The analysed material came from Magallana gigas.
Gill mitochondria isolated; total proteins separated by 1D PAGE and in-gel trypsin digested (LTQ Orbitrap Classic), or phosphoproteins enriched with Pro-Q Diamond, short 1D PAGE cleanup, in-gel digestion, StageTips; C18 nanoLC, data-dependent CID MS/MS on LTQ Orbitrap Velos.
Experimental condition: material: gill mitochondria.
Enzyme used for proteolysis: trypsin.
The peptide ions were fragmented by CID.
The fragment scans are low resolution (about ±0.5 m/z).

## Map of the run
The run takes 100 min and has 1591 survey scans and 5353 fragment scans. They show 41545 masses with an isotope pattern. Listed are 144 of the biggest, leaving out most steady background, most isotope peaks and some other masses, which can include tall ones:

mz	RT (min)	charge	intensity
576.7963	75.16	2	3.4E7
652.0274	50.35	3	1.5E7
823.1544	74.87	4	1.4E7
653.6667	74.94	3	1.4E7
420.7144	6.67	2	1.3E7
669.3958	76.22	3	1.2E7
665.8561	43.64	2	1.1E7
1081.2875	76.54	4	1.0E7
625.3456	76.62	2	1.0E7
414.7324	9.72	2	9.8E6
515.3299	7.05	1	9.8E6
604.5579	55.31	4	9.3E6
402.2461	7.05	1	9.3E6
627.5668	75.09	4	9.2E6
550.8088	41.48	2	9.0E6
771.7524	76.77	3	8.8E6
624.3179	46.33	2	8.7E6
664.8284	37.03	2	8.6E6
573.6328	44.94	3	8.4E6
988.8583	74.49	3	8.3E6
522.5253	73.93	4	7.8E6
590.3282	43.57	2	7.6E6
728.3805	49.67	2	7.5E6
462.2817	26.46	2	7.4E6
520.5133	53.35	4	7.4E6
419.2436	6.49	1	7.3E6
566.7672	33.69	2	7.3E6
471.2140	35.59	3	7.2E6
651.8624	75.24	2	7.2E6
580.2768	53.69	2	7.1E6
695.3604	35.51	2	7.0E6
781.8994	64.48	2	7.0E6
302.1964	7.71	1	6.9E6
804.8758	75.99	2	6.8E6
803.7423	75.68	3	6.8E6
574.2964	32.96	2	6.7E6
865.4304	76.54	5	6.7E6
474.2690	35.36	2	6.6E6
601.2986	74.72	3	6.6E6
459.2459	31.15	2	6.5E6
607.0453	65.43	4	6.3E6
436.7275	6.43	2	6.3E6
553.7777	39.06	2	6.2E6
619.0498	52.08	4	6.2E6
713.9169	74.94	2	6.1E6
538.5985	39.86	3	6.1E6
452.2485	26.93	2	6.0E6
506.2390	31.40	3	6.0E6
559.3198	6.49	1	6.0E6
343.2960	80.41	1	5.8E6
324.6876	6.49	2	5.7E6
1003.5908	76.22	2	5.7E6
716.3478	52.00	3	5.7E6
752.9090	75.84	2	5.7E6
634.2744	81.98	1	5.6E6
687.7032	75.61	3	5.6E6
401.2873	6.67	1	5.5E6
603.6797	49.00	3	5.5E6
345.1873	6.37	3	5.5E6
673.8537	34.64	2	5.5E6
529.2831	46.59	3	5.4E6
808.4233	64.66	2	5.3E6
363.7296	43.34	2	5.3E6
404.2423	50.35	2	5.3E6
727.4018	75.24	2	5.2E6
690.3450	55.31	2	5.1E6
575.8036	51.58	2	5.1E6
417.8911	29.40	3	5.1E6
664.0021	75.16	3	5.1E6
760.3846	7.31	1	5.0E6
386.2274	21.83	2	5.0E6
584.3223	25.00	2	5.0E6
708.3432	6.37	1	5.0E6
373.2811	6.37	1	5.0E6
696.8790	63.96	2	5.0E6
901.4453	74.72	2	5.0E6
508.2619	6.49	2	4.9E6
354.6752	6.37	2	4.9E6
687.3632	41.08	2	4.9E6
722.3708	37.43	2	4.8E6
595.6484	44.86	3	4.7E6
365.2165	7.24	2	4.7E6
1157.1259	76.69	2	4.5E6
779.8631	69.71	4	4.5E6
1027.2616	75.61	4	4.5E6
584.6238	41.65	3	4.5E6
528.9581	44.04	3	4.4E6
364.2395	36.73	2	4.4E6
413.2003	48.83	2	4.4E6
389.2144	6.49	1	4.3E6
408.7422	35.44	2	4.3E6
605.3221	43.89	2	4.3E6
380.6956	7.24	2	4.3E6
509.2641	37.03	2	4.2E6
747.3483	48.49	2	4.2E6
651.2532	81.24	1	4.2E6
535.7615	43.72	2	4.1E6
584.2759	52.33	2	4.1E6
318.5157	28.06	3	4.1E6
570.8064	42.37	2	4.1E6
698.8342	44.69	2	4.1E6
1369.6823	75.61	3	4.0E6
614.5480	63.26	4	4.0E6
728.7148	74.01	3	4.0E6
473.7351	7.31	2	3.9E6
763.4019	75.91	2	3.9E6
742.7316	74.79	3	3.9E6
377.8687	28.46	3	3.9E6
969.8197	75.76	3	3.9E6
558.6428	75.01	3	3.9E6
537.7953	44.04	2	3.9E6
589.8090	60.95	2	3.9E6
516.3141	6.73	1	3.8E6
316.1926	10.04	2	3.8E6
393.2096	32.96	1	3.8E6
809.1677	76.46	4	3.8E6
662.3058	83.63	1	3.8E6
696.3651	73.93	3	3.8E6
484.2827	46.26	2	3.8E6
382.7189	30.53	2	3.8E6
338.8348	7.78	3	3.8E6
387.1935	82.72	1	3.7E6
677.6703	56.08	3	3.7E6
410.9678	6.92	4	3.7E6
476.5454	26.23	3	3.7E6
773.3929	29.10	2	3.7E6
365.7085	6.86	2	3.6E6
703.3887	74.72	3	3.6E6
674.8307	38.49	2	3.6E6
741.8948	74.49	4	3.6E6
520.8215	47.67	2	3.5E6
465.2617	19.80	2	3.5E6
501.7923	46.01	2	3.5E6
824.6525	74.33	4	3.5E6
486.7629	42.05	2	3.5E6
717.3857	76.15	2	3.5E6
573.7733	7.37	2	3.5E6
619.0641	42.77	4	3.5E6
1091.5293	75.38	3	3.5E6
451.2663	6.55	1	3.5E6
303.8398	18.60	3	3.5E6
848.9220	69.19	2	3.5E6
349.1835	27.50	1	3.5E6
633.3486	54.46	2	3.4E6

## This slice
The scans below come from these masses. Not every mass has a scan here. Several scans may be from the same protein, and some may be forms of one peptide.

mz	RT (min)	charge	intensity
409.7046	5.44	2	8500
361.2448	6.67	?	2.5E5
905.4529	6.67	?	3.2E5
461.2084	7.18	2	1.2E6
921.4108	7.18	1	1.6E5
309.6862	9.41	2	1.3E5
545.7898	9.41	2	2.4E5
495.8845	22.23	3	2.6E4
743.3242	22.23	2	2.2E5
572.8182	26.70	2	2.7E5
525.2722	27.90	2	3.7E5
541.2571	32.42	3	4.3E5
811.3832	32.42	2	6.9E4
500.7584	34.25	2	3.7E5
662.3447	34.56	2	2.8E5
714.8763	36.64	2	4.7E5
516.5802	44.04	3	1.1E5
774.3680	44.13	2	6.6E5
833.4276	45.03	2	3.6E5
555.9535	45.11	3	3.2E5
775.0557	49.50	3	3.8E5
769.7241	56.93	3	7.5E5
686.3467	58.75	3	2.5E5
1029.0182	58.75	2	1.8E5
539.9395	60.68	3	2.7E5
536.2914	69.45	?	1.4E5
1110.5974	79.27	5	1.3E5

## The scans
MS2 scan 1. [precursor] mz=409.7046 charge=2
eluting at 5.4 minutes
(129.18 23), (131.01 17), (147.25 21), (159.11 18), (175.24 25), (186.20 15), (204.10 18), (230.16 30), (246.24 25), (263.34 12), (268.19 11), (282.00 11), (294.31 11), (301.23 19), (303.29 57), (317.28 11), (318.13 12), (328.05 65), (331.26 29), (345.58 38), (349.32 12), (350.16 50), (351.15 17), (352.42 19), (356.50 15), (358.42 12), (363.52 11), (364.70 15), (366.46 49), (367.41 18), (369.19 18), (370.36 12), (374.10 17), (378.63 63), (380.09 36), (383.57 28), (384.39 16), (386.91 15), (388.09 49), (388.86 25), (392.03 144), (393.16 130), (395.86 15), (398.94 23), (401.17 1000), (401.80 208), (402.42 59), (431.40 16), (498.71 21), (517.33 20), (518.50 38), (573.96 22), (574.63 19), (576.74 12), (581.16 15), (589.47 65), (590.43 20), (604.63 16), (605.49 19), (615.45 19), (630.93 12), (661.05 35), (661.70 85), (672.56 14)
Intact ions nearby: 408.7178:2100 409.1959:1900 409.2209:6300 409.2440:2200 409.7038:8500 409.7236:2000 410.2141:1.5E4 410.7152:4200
Annotated peaks: 147.25: y1 | 303.29: y3 | 518.50: y5 | 589.47: y6 | 230.16: b2 | 388.09: b4 | 129.18: y1-H2O | 401.17: precursor-H2O^2+ | 590.43: y6 M+1
Peptide: DNASQVGK
Confidence in the match: 0.99
Source protein: Succinate-semialdehyde dehydrogenase, mitochondrial (CGI_10008392, K1PV02, Magallana gigas)

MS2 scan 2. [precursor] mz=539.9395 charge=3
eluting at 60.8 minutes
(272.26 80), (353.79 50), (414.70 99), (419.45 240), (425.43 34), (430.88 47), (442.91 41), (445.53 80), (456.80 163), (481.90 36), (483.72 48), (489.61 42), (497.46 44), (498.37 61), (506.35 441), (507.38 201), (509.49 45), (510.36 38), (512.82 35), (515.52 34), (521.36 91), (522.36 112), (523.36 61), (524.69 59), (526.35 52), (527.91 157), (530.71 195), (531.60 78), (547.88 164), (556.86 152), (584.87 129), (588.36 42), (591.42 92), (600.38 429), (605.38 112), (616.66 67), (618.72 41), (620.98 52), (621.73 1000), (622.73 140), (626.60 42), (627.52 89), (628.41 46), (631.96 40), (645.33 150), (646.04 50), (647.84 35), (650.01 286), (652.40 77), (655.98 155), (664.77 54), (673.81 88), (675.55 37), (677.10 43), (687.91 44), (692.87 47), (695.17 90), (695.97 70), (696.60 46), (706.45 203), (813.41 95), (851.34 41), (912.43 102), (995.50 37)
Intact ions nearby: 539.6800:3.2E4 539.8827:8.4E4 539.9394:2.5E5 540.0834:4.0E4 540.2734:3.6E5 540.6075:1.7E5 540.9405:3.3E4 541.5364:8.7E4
Annotated peaks: 272.26: y2 | 506.35: y4 | 605.38: y5 | 706.45: y6 | 353.79: y6^2+ | 655.98: y12^2+ | 813.41: b8 | 912.43: b9 | 456.80: b9^2+ | 556.86: b11^2+ | 600.38: b12^2+ | 673.81: b13^2+ | 588.36: y5-NH3 | 995.50: b10-H2O | 547.88: b11-H2O^2+ | 591.42: b12-H2O^2+
Peptide: HIGDEFGGVTVSFPR
Confidence in the match: 0.99
Source protein: Vigilin (CGI_10027157, K1PPP8, Magallana gigas)

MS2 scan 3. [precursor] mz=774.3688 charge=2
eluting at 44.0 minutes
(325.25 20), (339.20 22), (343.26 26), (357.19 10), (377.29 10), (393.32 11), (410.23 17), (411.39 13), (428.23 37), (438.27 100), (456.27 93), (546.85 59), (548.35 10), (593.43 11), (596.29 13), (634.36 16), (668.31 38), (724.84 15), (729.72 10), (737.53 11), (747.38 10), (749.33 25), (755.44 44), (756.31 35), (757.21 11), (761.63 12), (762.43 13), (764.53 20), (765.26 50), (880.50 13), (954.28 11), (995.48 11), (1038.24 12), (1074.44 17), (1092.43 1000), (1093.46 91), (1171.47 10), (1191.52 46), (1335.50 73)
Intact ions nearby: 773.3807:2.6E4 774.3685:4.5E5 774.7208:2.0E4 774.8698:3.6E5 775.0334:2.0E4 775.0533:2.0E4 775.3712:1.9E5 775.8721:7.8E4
Annotated peaks: 749.33: y7 | 1092.43: y10 | 546.85: y10^2+ | 1191.52: y11 | 1335.50: y13 | 456.27: b5 | 668.31: b7 | 339.20: b4-H2O | 438.27: b5-H2O | 428.23: a5 | 765.26: precursor-H2O^2+ | 1093.46: y10 M+1
Peptide: VIGSVPDMDAADTEK
Confidence in the match: 0.99
Source protein: Succinate-semialdehyde dehydrogenase, mitochondrial (CGI_10008392, K1PV02, Magallana gigas)

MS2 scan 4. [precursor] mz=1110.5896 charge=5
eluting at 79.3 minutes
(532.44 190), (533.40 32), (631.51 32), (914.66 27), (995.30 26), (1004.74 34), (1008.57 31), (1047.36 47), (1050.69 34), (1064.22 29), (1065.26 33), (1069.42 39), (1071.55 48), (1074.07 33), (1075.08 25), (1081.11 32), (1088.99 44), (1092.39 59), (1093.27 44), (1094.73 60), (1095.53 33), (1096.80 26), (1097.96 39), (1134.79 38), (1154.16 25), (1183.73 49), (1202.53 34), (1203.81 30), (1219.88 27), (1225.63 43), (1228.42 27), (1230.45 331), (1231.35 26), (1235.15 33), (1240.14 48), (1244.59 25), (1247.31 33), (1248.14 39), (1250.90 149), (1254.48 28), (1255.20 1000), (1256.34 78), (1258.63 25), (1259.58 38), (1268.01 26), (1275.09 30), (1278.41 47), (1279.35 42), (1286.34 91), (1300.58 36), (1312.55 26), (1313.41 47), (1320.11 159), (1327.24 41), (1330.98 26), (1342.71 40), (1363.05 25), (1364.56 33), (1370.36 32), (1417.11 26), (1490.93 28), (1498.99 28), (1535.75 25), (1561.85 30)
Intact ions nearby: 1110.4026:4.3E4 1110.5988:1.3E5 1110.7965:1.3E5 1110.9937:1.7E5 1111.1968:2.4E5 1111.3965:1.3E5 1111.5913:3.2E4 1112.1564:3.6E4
Annotated peaks: nothing assigned
Peptide: none found

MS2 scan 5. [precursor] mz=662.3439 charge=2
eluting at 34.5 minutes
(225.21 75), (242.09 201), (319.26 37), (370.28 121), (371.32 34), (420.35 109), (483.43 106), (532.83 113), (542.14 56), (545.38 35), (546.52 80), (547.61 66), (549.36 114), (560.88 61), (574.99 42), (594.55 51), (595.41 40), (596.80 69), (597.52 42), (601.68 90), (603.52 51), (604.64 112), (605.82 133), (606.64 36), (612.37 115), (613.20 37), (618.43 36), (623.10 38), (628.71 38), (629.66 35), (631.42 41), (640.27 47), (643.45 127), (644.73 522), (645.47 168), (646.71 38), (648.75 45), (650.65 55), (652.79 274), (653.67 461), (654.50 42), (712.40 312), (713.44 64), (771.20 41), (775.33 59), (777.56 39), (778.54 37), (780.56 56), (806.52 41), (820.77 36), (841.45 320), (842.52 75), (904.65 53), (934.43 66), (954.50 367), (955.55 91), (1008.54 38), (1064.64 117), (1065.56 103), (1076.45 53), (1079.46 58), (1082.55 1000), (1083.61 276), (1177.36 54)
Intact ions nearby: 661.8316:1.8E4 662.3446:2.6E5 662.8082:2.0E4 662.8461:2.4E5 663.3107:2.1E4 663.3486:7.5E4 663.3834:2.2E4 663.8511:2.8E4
Annotated peaks: 319.26: y3 | 420.35: y4 | 549.36: y5 | 712.40: y6 | 841.45: y7 | 954.50: y8 | 1082.55: y9 | 605.82: y10^2+ | 242.09: b2 | 370.28: b3 | 483.43: b4 | 612.37: b5 | 775.33: b6 | 1076.45: b9 | 1064.64: y9-H2O | 532.83: y9-H2O^2+ | 225.21: b2-NH3 | 653.67: precursor-H2O^2+ | 371.32: b3 M+1 | 613.20: b5 M+1 | 713.44: y6 M+1 | 842.52: y7 M+1 | 955.55: y8 M+1 | 1083.61: y9 M+1
Peptide: LQQLEYETATK
Confidence in the match: 0.99
Source protein: Vigilin (CGI_10027157, K1PPP8, Magallana gigas)

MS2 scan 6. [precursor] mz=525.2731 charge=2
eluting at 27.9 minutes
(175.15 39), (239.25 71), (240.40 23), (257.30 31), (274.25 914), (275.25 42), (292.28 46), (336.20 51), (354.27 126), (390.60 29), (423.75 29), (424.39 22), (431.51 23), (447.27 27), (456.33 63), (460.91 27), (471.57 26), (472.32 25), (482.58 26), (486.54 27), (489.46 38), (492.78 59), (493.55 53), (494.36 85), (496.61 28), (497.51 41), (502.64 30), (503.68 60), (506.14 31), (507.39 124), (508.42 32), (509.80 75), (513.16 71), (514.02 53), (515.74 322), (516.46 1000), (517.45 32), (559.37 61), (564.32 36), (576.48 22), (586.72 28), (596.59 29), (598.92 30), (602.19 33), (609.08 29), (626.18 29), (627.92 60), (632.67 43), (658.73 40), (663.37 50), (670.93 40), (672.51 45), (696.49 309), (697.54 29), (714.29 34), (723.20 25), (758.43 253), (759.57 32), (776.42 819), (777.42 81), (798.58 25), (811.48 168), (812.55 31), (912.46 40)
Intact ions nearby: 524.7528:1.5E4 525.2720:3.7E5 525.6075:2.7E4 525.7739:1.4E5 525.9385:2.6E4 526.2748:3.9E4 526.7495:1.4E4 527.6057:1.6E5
Annotated peaks: 175.15: y1 | 274.25: y2 | 696.49: y6 | 811.48: y7 | 912.46: y8 | 239.25: b2 | 354.27: b3 | 564.32: b5 | 776.42: b7 | 336.20: b3-H2O | 758.43: b7-H2O | 516.46: precursor-H2O^2+ | 697.54: y6 M+1 | 759.57: b7-H2O M+1 | 777.42: b7 M+1 | 812.55: y7 M+1
Peptide: HTDPIPDVR
Confidence in the match: 0.99
Source protein: Calcium-transporting ATPase (A0A8W8KGA5, Magallana gigas)

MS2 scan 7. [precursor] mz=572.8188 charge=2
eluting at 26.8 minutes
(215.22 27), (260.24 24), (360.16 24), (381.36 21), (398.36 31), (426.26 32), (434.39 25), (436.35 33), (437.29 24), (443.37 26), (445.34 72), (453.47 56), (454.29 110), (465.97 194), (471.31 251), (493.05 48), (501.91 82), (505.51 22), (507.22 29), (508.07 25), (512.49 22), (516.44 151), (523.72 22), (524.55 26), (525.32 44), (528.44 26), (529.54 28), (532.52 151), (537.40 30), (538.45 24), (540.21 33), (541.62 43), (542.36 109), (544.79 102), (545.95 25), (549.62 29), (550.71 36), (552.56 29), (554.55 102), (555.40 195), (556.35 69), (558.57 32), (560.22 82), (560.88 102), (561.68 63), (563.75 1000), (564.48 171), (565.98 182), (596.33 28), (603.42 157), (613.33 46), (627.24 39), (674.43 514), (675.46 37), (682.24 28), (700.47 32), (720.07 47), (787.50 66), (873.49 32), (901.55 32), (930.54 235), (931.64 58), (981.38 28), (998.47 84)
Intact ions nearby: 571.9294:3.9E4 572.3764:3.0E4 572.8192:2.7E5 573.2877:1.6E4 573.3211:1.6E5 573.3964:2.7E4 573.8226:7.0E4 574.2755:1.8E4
Annotated peaks: 260.24: y2 | 445.34: y4 | 532.52: y5 | 603.42: y6 | 674.43: y7 | 787.50: y8 | 901.55: y9 | 501.91: y10^2+ | 537.40: y11^2+ | 471.31: b5 | 542.36: b6 | 613.33: b7 | 700.47: b8 | 998.47: b11 | 454.29: b5-NH3 | 525.32: b6-NH3 | 596.33: b7-NH3 | 443.37: a5 | 563.75: precursor-H2O^2+ | 675.46: y7 M+1
Peptide: AATNIAASNALK
Confidence in the match: 0.99
Source protein: Talin-1 (A0A8W8NQ89, Magallana gigas)

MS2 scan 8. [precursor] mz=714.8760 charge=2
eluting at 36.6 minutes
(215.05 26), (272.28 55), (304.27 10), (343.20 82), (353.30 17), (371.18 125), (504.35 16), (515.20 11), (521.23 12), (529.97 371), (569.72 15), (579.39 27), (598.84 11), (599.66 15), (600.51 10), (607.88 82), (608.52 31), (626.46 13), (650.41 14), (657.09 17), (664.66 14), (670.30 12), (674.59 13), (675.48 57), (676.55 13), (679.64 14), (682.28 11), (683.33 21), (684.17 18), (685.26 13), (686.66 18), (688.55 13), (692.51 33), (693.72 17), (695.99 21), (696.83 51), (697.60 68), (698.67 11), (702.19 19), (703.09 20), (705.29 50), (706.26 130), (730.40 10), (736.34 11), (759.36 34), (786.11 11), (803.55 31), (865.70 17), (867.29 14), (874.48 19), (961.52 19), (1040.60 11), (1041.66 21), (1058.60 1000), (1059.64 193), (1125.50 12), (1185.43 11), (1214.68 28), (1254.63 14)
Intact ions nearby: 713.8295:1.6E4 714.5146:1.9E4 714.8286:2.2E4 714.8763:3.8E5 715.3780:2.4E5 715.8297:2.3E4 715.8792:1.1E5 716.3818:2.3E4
Annotated peaks: 675.48: y6 | 803.55: y7 | 1058.60: y10 | 529.97: y10^2+ | 579.39: y11^2+ | 1214.68: y12 | 607.88: y12^2+ | 215.05: b2 | 272.28: b3 | 371.18: b4 | 1041.66: y10-NH3 | 608.52: b7-H2O | 343.20: a4 | 706.26: precursor-H2O^2+ | 676.55: y6 M+1 | 1059.64: y10 M+1
Peptide: TLGVPSAQGNSIER
Confidence in the match: 0.99
Source protein: Cilia- and flagella-associated protein 251 (A0A8W8K1Y8, Magallana gigas)

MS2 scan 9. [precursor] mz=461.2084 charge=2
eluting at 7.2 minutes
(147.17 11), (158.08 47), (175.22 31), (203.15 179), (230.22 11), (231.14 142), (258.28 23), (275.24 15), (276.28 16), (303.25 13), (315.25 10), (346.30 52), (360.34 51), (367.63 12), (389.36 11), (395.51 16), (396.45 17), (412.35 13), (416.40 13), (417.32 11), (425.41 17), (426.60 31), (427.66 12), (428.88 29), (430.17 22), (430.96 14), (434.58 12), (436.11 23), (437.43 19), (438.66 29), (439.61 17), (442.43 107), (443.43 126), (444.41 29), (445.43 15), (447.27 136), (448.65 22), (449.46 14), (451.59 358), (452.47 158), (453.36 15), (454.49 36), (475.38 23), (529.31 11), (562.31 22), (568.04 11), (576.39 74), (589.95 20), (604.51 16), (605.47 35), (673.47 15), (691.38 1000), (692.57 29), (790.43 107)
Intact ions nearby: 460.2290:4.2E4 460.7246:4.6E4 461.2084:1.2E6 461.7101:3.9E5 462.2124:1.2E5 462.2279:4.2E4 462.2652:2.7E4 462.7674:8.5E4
Annotated peaks: 175.22: y1 | 360.34: y3 | 447.27: y4 | 576.39: y5 | 691.38: y6 | 790.43: y7 | 231.14: b2 | 475.38: b4 | 562.31: b5 | 158.08: y1-NH3 | 203.15: a2 | 692.57: y6 M+1
Peptide: MVDESGQR
Confidence in the match: 0.99
Source protein: Saccharopine dehydrogenase (NAD(+), L-glutamate-forming) (A0A8W8LL21, Magallana gigas)

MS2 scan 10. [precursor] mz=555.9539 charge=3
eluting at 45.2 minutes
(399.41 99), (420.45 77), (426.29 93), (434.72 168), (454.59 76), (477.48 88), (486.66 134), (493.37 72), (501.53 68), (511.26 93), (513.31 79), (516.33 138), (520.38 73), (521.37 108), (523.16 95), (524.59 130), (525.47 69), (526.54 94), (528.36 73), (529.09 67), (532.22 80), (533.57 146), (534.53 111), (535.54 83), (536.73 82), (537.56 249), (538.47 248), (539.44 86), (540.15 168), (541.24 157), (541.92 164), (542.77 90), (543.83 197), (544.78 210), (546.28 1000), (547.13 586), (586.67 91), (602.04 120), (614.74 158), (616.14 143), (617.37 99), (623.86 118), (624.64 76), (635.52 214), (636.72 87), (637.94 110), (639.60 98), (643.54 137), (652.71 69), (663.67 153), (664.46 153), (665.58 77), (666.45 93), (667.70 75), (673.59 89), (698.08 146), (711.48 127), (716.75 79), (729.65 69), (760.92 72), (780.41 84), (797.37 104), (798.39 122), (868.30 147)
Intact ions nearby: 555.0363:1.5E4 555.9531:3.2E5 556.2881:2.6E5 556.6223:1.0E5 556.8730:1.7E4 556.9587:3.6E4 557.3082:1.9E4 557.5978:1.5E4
Annotated peaks: 521.37: y5 | 798.39: y7 | 540.15: b5 | 797.37: b7 | 868.30: b8 | 434.72: b8^2+ | 516.33: b9^2+ | 623.86: b11^2+ | 716.75: b13^2+
Peptide: ILNQAQEAYNTVSSK
Confidence in the match: 0.99
Source protein: MICOS complex subunit MIC60 (A0A8W8IMY3, Magallana gigas)

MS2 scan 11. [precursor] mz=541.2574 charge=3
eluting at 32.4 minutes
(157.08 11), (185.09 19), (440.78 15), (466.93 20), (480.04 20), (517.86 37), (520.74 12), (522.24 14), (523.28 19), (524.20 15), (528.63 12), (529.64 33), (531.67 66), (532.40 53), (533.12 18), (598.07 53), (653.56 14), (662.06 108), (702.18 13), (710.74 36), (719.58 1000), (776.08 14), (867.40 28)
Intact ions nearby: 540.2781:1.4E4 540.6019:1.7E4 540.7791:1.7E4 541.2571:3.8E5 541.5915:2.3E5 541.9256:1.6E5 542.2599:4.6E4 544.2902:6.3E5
Annotated peaks: 598.07: y9^2+ | 662.06: y10^2+ | 719.58: y11^2+ | 480.04: y11^3+ | 517.86: y12^3+
Peptide: ALDQDFTEENRQR
Confidence in the match: 0.99
Source protein: Talin-1 (A0A8W8NQ89, Magallana gigas)

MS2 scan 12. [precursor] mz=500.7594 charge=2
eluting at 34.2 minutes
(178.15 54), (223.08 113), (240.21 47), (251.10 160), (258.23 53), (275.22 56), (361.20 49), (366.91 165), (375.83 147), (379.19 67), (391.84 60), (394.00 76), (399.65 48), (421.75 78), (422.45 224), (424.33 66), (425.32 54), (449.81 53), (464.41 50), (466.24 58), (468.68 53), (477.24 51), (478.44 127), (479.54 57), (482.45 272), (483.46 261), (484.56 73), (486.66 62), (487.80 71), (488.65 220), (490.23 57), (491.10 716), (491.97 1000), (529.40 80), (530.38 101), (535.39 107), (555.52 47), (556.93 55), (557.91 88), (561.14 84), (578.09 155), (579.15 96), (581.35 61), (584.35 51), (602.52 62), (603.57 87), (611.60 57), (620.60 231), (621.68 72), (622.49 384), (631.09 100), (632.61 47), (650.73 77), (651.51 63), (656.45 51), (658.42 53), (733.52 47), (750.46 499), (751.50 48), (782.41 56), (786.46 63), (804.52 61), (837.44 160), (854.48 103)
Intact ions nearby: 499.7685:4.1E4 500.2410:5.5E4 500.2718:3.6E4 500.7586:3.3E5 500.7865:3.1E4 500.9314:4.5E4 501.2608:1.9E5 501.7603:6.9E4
Annotated peaks: 275.22: y2 | 422.45: y3 | 535.39: y4 | 622.49: y5 | 750.46: y6 | 375.83: y6^2+ | 251.10: b2 | 379.19: b3 | 466.24: b4 | 854.48: b7 | 258.23: y2-NH3 | 733.52: y6-NH3 | 366.91: y6-H2O^2+ | 361.20: b3-H2O | 223.08: a2 | 837.44: y7 or b7-NH3 | 491.97: precursor-H2O^2+ | 751.50: y6 M+1
Peptide: YSQSIFQK
Confidence in the match: 0.99
Source protein: Cilia- and flagella-associated protein 251 (A0A8W8K1Y8, Magallana gigas)

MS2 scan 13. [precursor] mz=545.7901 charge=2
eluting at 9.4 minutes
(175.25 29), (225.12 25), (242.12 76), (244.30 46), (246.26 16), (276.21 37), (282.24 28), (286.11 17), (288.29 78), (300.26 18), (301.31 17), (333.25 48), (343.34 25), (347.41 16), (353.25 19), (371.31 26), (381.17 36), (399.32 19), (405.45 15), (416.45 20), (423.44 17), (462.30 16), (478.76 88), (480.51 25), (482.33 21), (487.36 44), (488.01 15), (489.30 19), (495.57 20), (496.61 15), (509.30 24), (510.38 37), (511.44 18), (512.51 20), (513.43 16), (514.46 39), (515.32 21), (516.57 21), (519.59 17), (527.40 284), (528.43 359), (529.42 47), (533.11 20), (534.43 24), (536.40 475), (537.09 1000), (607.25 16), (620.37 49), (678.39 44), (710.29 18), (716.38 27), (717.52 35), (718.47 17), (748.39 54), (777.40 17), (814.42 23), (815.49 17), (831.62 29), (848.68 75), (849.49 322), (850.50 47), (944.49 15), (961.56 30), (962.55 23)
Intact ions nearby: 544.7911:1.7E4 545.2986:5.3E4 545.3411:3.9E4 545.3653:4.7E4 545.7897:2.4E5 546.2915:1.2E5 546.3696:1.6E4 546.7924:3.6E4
Annotated peaks: 620.37: y6 | 748.39: y7 | 849.49: y8 | 242.12: b2 | 343.34: b3 | 225.12: b2-NH3 | 716.38: a7 | 537.09: precursor-H2O^2+ | 850.50: y8 M+1
Peptide: LQTQASDTVK
Confidence in the match: 0.95
Source protein: Vigilin (CGI_10027157, K1PPP8, Magallana gigas)

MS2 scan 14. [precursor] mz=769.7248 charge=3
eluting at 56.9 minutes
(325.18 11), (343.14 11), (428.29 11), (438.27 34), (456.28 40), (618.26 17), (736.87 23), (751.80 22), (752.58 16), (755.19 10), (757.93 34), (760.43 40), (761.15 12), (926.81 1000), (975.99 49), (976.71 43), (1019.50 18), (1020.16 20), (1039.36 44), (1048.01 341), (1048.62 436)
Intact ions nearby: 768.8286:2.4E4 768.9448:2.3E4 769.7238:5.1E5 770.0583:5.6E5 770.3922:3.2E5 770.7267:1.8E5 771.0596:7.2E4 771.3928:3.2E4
Annotated peaks: 926.81: y17^2+ | 975.99: y18^2+ | 1048.01: y20^2+ | 736.87: y21^3+ | 456.28: b5 | 760.43: y7-H2O | 438.27: b5-H2O
Peptide: VIGSVPDMDAADTEKAVQVAYK
Confidence in the match: 0.60
Source protein: Succinate-semialdehyde dehydrogenase, mitochondrial (CGI_10008392, K1PV02, Magallana gigas), if the peptide is right

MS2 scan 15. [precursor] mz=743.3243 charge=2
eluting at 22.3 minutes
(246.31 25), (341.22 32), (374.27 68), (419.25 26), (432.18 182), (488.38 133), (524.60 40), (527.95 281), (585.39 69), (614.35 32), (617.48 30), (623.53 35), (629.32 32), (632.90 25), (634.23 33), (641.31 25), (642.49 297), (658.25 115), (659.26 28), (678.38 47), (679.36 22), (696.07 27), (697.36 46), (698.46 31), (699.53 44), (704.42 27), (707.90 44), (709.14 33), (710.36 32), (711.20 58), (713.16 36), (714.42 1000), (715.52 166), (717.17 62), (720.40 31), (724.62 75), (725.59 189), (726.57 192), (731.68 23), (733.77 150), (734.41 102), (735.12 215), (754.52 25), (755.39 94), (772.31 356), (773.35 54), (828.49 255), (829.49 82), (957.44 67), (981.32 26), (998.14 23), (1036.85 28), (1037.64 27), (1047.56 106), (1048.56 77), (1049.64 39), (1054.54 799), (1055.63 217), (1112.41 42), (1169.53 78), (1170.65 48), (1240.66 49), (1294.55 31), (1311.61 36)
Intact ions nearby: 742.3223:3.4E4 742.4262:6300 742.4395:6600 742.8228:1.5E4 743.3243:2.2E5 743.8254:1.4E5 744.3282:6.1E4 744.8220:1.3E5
Annotated peaks: 246.31: y2 | 374.27: y3 | 488.38: y4 | 617.48: y5 | 714.42: y6 | 828.49: y7 | 957.44: y8 | 1054.54: y9 | 527.95: y9^2+ | 1169.53: y10 | 585.39: y10^2+ | 642.49: y11^2+ | 707.90: y12^2+ | 432.18: b4 | 658.25: b6 | 772.31: b7 | 1112.41: b10 | 1240.66: b11 | 1311.61: b12 | 697.36: y6-NH3 | 641.31: b6-NH3 | 755.39: b7-NH3 | 981.32: b9-NH3 | 1294.55: b12-NH3 | 734.41: precursor-H2O^2+ | 735.12: precursor-NH3^2+ | 659.26: b6 M+1 | 715.52: y6 M+1 | 773.35: b7 M+1 | 829.49: y7 M+1 | 1055.63: y9 M+1 | 1170.65: y10 M+1
Peptide: AMNDPENPENQAR
Confidence in the match: 0.99
Source protein: Talin-1 (A0A8W8NQ89, Magallana gigas)

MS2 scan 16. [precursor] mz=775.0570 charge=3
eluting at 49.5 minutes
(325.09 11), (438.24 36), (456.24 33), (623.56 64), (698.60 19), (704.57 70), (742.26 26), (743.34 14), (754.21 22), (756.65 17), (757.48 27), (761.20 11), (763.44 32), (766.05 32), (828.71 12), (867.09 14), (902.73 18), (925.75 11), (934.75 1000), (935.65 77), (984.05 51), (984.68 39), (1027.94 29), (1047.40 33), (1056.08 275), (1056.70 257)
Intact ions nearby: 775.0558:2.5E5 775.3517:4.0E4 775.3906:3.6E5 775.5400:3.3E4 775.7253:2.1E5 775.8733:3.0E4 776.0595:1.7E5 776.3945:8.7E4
Annotated peaks: 934.75: y17^2+ | 623.56: y17^3+ | 984.05: y18^2+ | 1027.94: y19^2+ | 1056.08: y20^2+ | 704.57: y20^3+ | 742.26: y21^3+ | 456.24: b5 | 438.24: b5-H2O
Peptide: VIGSVPDM[Oxidation]DAADTEKAVQVAYK
Confidence in the match: 0.60
Source protein: Succinate-semialdehyde dehydrogenase, mitochondrial (CGI_10008392, K1PV02, Magallana gigas), if the peptide is right

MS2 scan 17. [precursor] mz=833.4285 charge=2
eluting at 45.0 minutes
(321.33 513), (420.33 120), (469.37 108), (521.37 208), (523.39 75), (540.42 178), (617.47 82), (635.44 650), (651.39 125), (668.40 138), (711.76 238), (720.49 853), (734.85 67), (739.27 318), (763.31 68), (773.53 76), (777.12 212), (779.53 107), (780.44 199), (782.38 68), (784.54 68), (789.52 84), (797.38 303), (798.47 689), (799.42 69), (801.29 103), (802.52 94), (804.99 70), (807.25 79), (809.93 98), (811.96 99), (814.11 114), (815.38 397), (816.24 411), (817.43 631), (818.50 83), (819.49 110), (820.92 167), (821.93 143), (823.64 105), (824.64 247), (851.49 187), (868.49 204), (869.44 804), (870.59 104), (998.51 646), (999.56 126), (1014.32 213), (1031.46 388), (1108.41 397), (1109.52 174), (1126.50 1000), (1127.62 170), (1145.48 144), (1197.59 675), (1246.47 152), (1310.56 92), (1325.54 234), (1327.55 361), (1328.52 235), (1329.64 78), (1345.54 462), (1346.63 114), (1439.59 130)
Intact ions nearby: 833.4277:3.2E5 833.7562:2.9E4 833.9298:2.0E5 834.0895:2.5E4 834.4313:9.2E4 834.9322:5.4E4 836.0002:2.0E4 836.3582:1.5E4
Same neutral mass as scan 10, at another charge and at about the same time. Shared peaks include that scan's b5, b7, b8, y5 and y7.
Annotated peaks: 321.33: y3 | 420.33: y4 | 521.37: y5 | 635.44: y6 | 798.47: y7 | 869.44: y8 | 998.51: y9 | 1126.50: y10 | 1197.59: y11 | 1325.54: y12 | 1439.59: y13 | 720.49: y13^2+ | 777.12: y14^2+ | 469.37: b4 | 540.42: b5 | 668.40: b6 | 797.38: b7 | 868.49: b8 | 1031.46: b9 | 1145.48: b10 | 1246.47: b11 | 1345.54: b12 | 523.39: b5-NH3 | 651.39: b6-NH3 | 779.53: b7-H2O | 780.44: b7-NH3 or y7-H2O | 851.49: b8-NH3 or y8-H2O | 824.64: precursor-H2O^2+ | 799.42: y7 M+1 | 870.59: y8 M+1 | 999.56: y9 M+1 | 1346.63: b12 M+1
Peptide: ILNQAQEAYNTVSSK
Confidence in the match: 0.99
Source protein: MICOS complex subunit MIC60 (A0A8W8IMY3, Magallana gigas)

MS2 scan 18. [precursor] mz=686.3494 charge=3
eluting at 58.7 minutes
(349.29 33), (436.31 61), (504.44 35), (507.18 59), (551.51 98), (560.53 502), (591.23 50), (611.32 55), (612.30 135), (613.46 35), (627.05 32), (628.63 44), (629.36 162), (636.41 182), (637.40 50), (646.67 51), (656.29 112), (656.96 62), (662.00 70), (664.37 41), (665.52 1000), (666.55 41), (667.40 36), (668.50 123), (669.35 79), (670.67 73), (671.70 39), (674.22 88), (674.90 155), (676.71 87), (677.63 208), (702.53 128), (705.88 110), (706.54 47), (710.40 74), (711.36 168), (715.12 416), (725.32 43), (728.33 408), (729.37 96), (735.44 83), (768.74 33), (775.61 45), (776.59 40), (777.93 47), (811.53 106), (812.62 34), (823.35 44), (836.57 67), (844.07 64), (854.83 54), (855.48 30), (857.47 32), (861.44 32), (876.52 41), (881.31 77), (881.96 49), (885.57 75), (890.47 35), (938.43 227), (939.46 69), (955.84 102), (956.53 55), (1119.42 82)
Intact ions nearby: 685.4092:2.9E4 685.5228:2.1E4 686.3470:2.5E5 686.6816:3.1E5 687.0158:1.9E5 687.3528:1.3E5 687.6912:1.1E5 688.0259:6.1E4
Annotated peaks: 349.29: y3 | 436.31: y4 | 507.18: y5 | 636.41: y6 | 735.44: y7 | 836.57: y8 | 1119.42: y11 | 560.53: y11^2+ | 665.52: y13^2+ | 715.12: y14^2+ | 629.36: b7 | 728.33: b8 | 938.43: b10 | 662.00: b14^2+ | 811.53: b17^2+ | 890.47: b19^2+ | 955.84: b20^2+ | 551.51: y11-H2O^2+ | 705.88: y14-H2O^2+ | 612.30: b7-NH3 | 710.40: b8-H2O | 702.53: b15-H2O^2+ | 711.36: b15^2+ or b8-NH3 | 613.46: b7-NH3 M+1 | 637.40: y6 M+1 | 729.37: b8 M+1 | 939.46: b10 M+1
Peptide: AADSGNLVPLPGETVEASAMK
Confidence in the match: 0.90
Source protein: Talin-1 (A0A8W8NQ89, Magallana gigas)

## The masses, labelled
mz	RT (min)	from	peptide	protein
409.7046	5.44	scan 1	DNASQVGK	Succinate-semialdehyde dehydrogenase, mitochondrial (K1PV02)
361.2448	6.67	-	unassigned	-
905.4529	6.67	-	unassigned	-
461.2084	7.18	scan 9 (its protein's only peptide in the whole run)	MVDESGQR	Saccharopine dehydrogenase (NAD(+), L-glutamate-forming) (A0A8W8LL21) (rests on one peptide)
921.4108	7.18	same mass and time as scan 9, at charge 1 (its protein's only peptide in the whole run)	MVDESGQR	Saccharopine dehydrogenase (NAD(+), L-glutamate-forming) (A0A8W8LL21) (rests on one peptide)
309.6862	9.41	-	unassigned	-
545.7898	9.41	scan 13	LQTQASDTVK	Vigilin (K1PPP8)
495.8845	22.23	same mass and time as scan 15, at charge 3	AMNDPENPENQAR	Talin-1 (A0A8W8NQ89)
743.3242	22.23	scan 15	AMNDPENPENQAR	Talin-1 (A0A8W8NQ89)
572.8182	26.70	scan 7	AATNIAASNALK	Talin-1 (A0A8W8NQ89)
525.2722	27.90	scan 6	HTDPIPDVR	Calcium-transporting ATPase (A0A8W8KGA5)
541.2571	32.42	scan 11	ALDQDFTEENRQR	Talin-1 (A0A8W8NQ89)
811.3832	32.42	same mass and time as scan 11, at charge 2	ALDQDFTEENRQR	Talin-1 (A0A8W8NQ89)
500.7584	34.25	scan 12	YSQSIFQK	Cilia- and flagella-associated protein 251 (A0A8W8K1Y8)
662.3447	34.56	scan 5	LQQLEYETATK	Vigilin (K1PPP8)
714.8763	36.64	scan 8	TLGVPSAQGNSIER	Cilia- and flagella-associated protein 251 (A0A8W8K1Y8)
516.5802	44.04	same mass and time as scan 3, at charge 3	VIGSVPDMDAADTEK	Succinate-semialdehyde dehydrogenase, mitochondrial (K1PV02)
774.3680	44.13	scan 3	VIGSVPDMDAADTEK	Succinate-semialdehyde dehydrogenase, mitochondrial (K1PV02)
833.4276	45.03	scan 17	ILNQAQEAYNTVSSK	MICOS complex subunit MIC60 (A0A8W8IMY3)
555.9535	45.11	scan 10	ILNQAQEAYNTVSSK	MICOS complex subunit MIC60 (A0A8W8IMY3)
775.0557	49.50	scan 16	VIGSVPDM[Oxidation]DAADTEKAVQVAYK (uncertain)	Succinate-semialdehyde dehydrogenase, mitochondrial (K1PV02), if the peptide is right
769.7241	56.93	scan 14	VIGSVPDMDAADTEKAVQVAYK (uncertain)	Succinate-semialdehyde dehydrogenase, mitochondrial (K1PV02), if the peptide is right
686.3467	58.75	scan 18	AADSGNLVPLPGETVEASAMK	Talin-1 (A0A8W8NQ89)
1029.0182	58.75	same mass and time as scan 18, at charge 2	AADSGNLVPLPGETVEASAMK	Talin-1 (A0A8W8NQ89)
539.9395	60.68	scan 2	HIGDEFGGVTVSFPR	Vigilin (K1PPP8)
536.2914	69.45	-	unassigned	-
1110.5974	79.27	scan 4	unassigned	-

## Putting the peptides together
- Scans 1 and 3: 2 peptides of Succinate-semialdehyde dehydrogenase, mitochondrial (CGI_10008392, K1PV02, Magallana gigas). These scans cover residues 72-86 and 248-255 of its 702 residues. Scans 14 and 16 may belong here too.
- Scans 2, 5 and 13: 3 peptides of Vigilin (CGI_10027157, K1PPP8, Magallana gigas). These scans cover residues 132-141, 158-168 and 809-823 of its 1246 residues.
- Scans 7, 11, 15 and 18: 4 peptides of Talin-1 (A0A8W8NQ89, Magallana gigas). These scans cover residues 886-897, 1056-1076, 1158-1170 and 1531-1543 of its 2537 residues.
- Scans 8 and 12: 2 peptides of Cilia- and flagella-associated protein 251 (A0A8W8K1Y8, Magallana gigas). These scans cover residues 248-255 and 853-866 of its 950 residues.